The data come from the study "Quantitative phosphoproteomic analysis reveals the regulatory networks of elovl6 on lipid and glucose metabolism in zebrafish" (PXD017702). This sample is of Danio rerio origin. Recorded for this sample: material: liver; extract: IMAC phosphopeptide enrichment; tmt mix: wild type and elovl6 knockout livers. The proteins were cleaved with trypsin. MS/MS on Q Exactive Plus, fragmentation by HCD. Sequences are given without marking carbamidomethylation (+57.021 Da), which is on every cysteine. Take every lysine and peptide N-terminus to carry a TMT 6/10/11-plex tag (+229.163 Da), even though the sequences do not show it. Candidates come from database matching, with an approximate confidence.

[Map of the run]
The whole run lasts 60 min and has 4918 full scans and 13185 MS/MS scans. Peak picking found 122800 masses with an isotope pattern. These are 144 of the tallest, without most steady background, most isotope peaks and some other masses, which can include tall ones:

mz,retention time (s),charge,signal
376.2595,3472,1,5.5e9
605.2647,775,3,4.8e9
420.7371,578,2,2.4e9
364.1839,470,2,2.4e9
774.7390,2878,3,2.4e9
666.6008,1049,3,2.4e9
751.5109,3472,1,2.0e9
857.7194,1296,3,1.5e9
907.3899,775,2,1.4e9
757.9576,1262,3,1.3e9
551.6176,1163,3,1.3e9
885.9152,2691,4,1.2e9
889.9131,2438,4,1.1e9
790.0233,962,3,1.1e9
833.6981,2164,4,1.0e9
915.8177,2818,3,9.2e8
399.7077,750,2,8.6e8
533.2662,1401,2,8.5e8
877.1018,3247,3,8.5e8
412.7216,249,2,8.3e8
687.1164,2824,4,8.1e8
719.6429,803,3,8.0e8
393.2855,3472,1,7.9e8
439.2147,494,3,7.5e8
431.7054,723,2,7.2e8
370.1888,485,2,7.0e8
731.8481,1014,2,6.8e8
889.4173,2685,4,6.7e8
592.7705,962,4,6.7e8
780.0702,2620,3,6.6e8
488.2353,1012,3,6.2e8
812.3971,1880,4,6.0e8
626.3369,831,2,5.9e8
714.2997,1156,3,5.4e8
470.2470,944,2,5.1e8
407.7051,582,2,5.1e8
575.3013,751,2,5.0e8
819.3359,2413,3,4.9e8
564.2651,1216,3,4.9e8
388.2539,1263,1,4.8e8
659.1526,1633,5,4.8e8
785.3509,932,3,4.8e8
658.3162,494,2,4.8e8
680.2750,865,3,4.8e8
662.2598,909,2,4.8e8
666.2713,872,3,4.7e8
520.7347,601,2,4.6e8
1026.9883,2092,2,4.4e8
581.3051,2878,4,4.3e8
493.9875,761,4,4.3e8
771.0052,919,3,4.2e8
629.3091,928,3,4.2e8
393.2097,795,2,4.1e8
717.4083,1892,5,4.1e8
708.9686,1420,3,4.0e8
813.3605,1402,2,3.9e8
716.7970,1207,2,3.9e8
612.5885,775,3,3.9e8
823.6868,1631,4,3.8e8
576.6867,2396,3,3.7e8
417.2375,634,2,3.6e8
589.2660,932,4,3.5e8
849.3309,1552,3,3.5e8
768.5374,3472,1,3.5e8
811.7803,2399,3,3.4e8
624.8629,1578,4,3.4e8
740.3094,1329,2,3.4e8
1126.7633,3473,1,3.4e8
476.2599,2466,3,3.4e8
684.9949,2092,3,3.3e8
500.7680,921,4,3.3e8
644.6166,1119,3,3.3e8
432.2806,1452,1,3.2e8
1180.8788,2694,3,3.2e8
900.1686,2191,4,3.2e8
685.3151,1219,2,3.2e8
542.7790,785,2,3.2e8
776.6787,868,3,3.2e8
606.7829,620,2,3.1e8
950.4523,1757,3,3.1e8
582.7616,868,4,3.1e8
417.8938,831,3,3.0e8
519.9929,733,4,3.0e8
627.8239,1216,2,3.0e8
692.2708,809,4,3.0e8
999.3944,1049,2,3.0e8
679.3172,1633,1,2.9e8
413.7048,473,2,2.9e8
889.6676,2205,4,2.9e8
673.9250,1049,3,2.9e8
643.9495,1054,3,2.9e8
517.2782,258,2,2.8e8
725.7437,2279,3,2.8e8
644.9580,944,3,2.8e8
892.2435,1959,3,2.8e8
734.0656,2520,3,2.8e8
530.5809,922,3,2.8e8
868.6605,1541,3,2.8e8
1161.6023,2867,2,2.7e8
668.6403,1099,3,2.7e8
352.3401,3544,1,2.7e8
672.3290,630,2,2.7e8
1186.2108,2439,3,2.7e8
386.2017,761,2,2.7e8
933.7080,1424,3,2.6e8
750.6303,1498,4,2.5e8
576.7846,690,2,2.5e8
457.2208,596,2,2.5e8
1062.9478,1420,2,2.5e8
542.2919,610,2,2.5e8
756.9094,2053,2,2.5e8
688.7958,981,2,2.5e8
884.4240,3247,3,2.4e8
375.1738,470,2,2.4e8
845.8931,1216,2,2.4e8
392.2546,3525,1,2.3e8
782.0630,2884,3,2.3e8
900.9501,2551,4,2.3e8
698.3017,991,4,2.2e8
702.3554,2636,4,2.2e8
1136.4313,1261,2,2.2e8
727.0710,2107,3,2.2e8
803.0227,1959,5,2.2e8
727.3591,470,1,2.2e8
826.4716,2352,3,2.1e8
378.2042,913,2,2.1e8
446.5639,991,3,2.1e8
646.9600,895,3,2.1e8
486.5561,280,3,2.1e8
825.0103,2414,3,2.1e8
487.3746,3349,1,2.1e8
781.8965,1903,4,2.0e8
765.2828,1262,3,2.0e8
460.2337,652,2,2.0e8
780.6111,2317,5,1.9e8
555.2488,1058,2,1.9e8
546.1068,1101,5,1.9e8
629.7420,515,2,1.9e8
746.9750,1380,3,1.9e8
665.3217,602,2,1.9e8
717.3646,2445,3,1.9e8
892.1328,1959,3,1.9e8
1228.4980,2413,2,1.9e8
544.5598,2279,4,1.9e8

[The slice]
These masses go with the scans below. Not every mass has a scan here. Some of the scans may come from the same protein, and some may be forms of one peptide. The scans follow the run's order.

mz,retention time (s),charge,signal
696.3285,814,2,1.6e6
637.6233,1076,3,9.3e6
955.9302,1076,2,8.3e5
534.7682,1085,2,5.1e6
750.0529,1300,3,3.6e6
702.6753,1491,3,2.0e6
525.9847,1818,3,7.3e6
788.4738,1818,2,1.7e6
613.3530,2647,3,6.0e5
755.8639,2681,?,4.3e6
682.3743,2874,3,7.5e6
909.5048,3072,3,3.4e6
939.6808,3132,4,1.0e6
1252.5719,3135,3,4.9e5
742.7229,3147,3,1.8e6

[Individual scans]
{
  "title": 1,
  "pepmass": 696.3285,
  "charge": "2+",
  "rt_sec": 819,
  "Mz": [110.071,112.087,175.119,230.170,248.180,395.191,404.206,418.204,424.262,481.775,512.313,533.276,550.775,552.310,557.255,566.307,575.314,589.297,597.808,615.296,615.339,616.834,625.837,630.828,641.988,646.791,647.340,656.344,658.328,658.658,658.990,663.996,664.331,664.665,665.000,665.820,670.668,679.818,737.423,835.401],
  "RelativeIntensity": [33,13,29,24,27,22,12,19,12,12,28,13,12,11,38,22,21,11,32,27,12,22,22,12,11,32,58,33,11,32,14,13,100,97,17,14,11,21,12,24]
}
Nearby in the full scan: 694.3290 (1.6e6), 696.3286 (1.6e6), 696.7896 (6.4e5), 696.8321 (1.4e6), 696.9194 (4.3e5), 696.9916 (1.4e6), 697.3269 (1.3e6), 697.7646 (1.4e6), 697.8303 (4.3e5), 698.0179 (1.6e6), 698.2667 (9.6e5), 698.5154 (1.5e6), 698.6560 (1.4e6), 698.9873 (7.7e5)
Assignments: none made
Peptide: none found

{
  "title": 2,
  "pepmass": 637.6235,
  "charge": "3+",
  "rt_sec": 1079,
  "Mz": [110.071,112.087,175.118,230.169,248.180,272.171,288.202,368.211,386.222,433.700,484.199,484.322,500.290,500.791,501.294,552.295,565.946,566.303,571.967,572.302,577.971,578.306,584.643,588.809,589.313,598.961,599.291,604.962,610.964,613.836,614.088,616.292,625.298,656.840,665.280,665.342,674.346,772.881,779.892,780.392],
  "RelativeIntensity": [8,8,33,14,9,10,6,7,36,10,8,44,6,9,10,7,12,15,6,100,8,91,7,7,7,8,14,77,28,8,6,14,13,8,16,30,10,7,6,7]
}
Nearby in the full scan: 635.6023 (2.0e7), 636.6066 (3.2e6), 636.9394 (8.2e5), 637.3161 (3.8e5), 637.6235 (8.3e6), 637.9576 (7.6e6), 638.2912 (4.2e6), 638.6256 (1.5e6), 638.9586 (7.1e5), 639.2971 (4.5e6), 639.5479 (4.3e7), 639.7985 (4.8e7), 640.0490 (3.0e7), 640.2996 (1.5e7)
Assignments:
604.96,precursor-H3PO4^3
484.32,y4
386.22,b2-H3PO4
175.12,y1
665.34,y11-H3PO4^2
665.28,b9-H3PO4^2
230.17,cleaved tag
433.70,b5^2
484.20,b2
112.09,imm. R-NH3
110.07,imm. H
552.30,y9-H3PO4^2
288.20,y2
Peptide: SS[Phospho]PERCPHS[Phospho]PVLR
Confidence: 0.90
Alternatives: S[Phospho]SPERCPHS[Phospho]PVLR (0.10)

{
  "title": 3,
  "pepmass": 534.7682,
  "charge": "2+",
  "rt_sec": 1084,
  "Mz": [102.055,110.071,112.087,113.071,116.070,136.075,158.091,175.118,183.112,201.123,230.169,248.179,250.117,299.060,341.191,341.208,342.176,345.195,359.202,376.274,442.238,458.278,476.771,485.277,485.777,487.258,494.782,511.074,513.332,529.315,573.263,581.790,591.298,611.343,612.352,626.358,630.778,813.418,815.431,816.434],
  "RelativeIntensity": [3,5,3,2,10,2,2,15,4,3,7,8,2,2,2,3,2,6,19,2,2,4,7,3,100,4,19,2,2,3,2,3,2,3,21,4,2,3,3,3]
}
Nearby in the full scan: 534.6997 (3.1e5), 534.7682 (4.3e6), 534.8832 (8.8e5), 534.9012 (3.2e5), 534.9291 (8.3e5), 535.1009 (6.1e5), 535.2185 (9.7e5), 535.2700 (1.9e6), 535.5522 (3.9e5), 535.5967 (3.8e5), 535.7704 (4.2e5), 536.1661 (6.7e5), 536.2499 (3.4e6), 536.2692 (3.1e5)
Assignments:
485.78,precursor-H3PO4^2
612.35,b4-H3PO4
359.20,y3
175.12,y1
230.17,cleaved tag
345.20,b1
458.28,b2
626.36,y6-H3PO4
529.32,b3
112.09,imm. R-NH3
158.09,y1-NH3
342.18,y3-NH3
341.19,y3-H2O
442.24,y4-H3PO4
Peptide: DLAT[Phospho]PSR
Confidence: 0.99

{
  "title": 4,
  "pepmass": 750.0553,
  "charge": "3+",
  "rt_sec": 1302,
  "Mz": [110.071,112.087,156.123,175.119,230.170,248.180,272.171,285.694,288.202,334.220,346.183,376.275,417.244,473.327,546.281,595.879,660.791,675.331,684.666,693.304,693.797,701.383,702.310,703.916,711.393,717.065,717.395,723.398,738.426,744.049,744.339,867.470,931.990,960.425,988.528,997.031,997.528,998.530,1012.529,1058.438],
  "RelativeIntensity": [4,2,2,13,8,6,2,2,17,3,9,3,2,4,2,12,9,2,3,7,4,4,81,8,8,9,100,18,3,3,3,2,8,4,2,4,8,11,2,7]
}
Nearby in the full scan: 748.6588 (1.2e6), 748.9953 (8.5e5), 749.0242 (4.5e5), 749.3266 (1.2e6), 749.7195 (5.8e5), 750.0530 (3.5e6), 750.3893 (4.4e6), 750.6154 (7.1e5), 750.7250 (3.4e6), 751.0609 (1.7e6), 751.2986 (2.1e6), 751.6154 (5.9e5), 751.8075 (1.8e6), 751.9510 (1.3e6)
Assignments:
717.40,precursor-H3PO4^3
288.20,y2
175.12,y1
595.88,b4^2
931.99,b10-H3PO4^2
230.17,cleaved tag
703.92,b6^2
960.43,y8-H3PO4
744.05,precursor-H2O^3
738.43,b7-H3PO4^2
675.33,y5
417.24,y3
988.53,b11-H3PO4^2
112.09,imm. R-NH3
546.28,y4
867.47,b9-H3PO4^2
Peptide: KMKDTDS[Phospho]EEEIR
Confidence: 0.98

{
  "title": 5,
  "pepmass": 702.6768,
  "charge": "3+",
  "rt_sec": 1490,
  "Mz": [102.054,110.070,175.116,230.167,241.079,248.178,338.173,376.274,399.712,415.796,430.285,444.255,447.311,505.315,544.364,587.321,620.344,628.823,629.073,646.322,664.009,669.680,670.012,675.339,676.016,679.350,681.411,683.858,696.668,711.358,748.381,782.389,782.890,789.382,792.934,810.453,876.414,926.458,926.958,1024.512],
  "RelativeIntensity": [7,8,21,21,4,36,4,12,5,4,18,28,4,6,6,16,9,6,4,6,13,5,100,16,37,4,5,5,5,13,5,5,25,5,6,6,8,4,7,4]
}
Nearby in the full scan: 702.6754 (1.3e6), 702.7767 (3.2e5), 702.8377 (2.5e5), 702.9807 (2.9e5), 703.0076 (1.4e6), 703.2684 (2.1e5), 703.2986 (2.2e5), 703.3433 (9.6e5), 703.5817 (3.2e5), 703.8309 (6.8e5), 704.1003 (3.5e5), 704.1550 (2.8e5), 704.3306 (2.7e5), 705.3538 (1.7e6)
Assignments:
670.01,precursor-H3PO4^3 13C
444.26,y4
230.17,cleaved tag
175.12,y1
587.32,b3
675.34,b11-NH3^2
102.05,imm. E
696.67,precursor-NH3^3
669.68,precursor-H3PO4^3
683.86,b11^2
1024.51,b8
Peptide: LEDGGPPEVSRQS[Phospho]PTAR as its M+1 isotope
Confidence: 0.50

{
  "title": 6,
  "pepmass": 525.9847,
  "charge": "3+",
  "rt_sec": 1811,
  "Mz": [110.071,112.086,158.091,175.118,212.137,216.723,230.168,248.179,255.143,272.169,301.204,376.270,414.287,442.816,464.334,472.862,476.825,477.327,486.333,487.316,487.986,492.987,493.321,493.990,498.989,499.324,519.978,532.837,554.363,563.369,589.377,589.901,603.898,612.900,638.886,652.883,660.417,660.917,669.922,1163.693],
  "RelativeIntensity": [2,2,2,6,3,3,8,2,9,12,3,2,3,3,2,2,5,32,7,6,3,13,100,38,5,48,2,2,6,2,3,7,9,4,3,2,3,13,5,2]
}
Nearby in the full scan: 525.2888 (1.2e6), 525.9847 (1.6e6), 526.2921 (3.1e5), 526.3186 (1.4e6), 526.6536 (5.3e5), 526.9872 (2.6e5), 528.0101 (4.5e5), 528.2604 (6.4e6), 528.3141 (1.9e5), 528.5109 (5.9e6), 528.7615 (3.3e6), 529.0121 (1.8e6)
Assignments:
493.32,precursor-H3PO4^3
477.33,b5-H3PO4^2
272.17,y2
603.90,b8-H3PO4^2
255.14,y2-NH3
230.17,cleaved tag
175.12,y1
554.36,b7-H3PO4^2
301.20,b1
442.82,b4^2
414.29,b2
589.38,y9-H3PO4^2
112.09,imm. R-NH3
519.98,precursor-H2O^3
532.84,y8-H3PO4^2
652.88,b8^2
158.09,y1-NH3
Peptide: AIIKS[Phospho]PGVPR
Confidence: 0.99

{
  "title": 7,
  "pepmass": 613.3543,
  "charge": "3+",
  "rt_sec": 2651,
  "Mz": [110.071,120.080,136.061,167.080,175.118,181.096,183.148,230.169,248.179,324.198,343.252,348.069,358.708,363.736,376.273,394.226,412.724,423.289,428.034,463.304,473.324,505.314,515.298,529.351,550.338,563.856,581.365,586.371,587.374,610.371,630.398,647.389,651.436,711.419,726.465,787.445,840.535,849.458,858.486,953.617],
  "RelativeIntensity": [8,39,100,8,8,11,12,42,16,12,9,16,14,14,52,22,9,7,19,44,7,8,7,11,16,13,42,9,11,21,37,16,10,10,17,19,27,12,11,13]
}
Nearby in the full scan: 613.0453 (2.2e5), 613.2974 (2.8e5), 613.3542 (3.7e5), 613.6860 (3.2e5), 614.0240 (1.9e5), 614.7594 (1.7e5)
Assignments:
376.27,y1
463.30,y2
230.17,cleaved tag
630.40,b4
840.54,b6
394.23,y6-H3PO4^2
787.45,y6-H3PO4
550.34,y3
647.39,y4
358.71,y5-H3PO4^2
953.62,b7
324.20,y4^2
529.35,b3
Peptide: VSITPIIAS[Phospho]PSSK
Confidence: 0.99

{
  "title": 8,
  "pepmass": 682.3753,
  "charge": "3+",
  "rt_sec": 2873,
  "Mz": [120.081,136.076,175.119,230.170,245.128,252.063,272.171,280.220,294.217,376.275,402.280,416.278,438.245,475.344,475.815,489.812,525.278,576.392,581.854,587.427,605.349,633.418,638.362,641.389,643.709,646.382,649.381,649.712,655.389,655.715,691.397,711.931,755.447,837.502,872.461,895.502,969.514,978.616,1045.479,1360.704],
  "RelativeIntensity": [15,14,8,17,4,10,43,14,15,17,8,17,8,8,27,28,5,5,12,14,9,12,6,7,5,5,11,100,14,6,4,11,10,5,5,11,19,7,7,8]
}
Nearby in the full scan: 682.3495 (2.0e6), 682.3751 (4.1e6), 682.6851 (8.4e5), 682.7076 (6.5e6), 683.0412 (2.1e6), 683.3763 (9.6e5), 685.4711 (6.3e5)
Assignments:
649.71,precursor-H3PO4^3
272.17,y2
489.81,b4^2
969.51,y9-H3PO4
230.17,cleaved tag
416.28,b3^2
120.08,imm. F
294.22,b1^2
655.39,b7^2
587.43,b1
581.85,b6^2
711.93,b8^2
755.45,b9^2
1360.70,y12-H3PO4
175.12,y1
438.25,y4-H3PO4
978.62,b4
638.36,y6-H3PO4
646.38,b7-H2O^2
872.46,y8-H3PO4
525.28,y5-H3PO4
245.13,int PF
Peptide: KPFFPSFLSPS[Phospho]PR
Confidence: 0.98

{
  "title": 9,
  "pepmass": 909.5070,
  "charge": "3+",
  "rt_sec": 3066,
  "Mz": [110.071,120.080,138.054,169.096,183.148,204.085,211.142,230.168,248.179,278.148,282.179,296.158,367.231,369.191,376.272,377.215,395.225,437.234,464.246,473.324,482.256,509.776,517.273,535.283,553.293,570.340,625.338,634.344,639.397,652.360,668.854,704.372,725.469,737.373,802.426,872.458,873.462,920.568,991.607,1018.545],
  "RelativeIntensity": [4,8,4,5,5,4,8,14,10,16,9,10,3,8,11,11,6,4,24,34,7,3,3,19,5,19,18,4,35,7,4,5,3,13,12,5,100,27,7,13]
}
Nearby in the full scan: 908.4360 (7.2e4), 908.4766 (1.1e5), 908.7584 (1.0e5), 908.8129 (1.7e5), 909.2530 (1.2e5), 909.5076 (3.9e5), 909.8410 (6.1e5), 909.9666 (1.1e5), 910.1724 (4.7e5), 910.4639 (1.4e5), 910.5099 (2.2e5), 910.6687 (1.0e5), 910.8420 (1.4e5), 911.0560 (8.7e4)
Assignments: none made
Peptide: no reliable match

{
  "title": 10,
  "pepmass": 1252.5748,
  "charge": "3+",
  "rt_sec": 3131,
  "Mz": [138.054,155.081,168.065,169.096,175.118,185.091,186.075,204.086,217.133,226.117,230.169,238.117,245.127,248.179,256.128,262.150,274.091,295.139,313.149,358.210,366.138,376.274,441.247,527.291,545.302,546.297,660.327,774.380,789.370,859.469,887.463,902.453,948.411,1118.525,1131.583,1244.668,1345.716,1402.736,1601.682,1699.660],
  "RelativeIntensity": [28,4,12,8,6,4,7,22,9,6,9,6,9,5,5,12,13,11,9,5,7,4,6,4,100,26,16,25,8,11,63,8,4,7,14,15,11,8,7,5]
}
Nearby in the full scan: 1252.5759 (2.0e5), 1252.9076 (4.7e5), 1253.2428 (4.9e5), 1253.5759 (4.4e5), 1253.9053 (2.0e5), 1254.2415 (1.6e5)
Assignments:
545.30,y5
887.46,b6
774.38,b5
660.33,y6
1244.67,b9
1131.58,b8
262.15,y2
1345.72,b10
859.47,a6
295.14,int PSQ-H2O
245.13,int PF
313.15,int PSQ
230.17,cleaved tag
217.13,int PF-CO
169.10,int PA
902.45,y8
1402.74,b11
789.37,y7
1118.53,y10
1601.68,y15-H3PO4
175.12,y1
226.12,int QP
238.12,int TGP-H2O
1699.66,y15
256.13,int TGP
358.21,int LPF
527.29,y5-H2O
185.09,int SP
155.08,int GP
Peptide: MGQPMLPFITGPASSPSQPDS[Phospho]SDSELEDPSVSR
Confidence: 0.40
Alternatives: MGQPMLPFITGPASSPSQPDSS[Phospho]DSELEDPSVSR (0.40)

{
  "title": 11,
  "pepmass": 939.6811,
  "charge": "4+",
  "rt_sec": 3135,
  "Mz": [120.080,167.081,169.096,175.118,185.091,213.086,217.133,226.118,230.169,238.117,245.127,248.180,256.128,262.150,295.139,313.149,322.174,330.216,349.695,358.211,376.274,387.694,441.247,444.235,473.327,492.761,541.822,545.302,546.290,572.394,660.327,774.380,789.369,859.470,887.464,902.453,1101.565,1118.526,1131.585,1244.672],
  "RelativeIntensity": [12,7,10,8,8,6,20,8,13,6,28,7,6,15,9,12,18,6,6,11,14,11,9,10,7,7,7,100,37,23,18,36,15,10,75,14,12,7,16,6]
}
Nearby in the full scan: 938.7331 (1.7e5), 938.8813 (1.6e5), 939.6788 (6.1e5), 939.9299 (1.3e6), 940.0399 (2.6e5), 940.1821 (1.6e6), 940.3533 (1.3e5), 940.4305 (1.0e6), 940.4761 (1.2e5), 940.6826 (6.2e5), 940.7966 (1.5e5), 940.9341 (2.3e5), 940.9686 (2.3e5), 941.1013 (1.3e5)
Assignments:
545.30,y5
887.46,b6
546.29,b3
774.38,b5
245.13,int PF
217.13,int PF-CO
660.33,y6
1131.59,b8
789.37,y7
262.15,y2
902.45,y8
230.17,cleaved tag
313.15,int PSQ
120.08,imm. F
358.21,int LPF
169.10,int PA
859.47,a6
295.14,int PSQ-H2O
185.09,int PS
226.12,int QP
175.12,y1
1118.53,y10
167.08,int PS-H2O
256.13,int TGP
1244.67,b9
238.12,int TGP-H2O
213.09,int PD
Peptide: MGQPMLPFITGPASS[Phospho]PSQPDSSDSELEDPSVSR
Confidence: 0.35
Alternatives: MGQPMLPFITGPASSPSQPDS[Phospho]SDSELEDPSVSR (0.15); MGQPMLPFITGPASSPSQPDSS[Phospho]DSELEDPSVSR (0.15); MGQPMLPFITGPASSPS[Phospho]QPDSSDSELEDPSVSR (0.10)

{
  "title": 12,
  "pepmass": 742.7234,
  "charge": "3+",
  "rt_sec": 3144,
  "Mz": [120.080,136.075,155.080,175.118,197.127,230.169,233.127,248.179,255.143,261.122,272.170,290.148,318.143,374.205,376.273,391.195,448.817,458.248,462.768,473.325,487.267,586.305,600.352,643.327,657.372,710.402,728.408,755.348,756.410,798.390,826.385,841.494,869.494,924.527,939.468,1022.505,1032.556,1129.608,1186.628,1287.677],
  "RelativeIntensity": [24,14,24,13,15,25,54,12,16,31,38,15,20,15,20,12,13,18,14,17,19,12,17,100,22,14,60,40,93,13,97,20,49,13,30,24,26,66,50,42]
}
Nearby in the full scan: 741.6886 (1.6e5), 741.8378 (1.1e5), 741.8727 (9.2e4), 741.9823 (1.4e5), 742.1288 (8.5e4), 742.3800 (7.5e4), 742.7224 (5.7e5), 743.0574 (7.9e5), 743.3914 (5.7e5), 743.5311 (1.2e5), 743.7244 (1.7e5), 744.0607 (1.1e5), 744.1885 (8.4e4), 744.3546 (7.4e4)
Assignments:
643.33,y5
826.39,b6
756.41,y6
1129.61,y9
728.41,b6-H3PO4
233.13,int PY-CO
1186.63,y10
869.49,y7
1287.68,y11
755.35,b5
272.17,y2
261.12,int PY
939.47,b7
1032.56,y8
230.17,cleaved tag
155.08,int GP
1022.51,b8-H2O
657.37,b5-H3PO4
318.14,int GPY
841.49,b7-H3PO4
487.27,b3-H3PO4
458.25,y3
600.35,b4-H3PO4
255.14,y2-NH3
374.21,int PYL
136.08,imm. Y
798.39,a6
175.12,y1
586.31,y4
Peptide: TS[Phospho]SLGAITGPYLIGQWPR
Confidence: 0.45
Alternatives: TSS[Phospho]LGAITGPYLIGQWPR (0.45); T[Phospho]SSLGAITGPYLIGQWPR (0.05)

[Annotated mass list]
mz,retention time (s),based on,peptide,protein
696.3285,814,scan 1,unassigned,-
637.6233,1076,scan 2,SS[Phospho]PERCPHS[Phospho]PVLR (site uncertain),glcci1a
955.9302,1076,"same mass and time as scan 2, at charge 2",SS[Phospho]PERCPHS[Phospho]PVLR (site uncertain),glcci1a
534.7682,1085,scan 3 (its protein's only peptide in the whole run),DLAT[Phospho]PSR,dhx38 (rests on one peptide)
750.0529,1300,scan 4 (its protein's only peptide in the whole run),KMKDTDS[Phospho]EEEIR,calm1a (rests on one peptide)
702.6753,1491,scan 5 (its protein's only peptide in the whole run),LEDGGPPEVSRQS[Phospho]PTAR as its M+1 isotope (uncertain),"irf2bp1, if the peptide is right (rests on one peptide)"
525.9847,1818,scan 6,AIIKS[Phospho]PGVPR,si:dkey-71h2.2
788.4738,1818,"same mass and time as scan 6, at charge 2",AIIKS[Phospho]PGVPR,si:dkey-71h2.2
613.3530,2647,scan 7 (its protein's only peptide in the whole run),VSITPIIAS[Phospho]PSSK,fam13b (rests on one peptide)
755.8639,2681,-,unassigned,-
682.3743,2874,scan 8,KPFFPSFLSPS[Phospho]PR,si:dkey-71h2.2
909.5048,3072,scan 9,unassigned,-
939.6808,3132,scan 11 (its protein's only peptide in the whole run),MGQPMLPFITGPASS[Phospho]PSQPDSSDSELEDPSVSR (only a guess),"fkbp15b, if the peptide is right (rests on one peptide)"
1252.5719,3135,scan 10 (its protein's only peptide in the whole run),MGQPMLPFITGPASSPSQPDS[Phospho]SDSELEDPSVSR (only a guess),"fkbp15b, if the peptide is right (rests on one peptide)"
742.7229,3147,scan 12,TS[Phospho]SLGAITGPYLIGQWPR (site uncertain),glcci1a

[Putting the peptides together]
- Scans 2 and 12: 2 peptides of Glucocorticoid induced 1a (glcci1a, A1L1Q3). These scans cover residues 126-138 and 157-174 of its 531 residues.
- Scans 6 and 8: 2 peptides of Low density lipoprotein receptor adapter protein 1 isoform X1 (si:dkey-71h2.2, A0A2R8PYX4). These scans cover residues 10-19 and 218-230 of its 285 residues.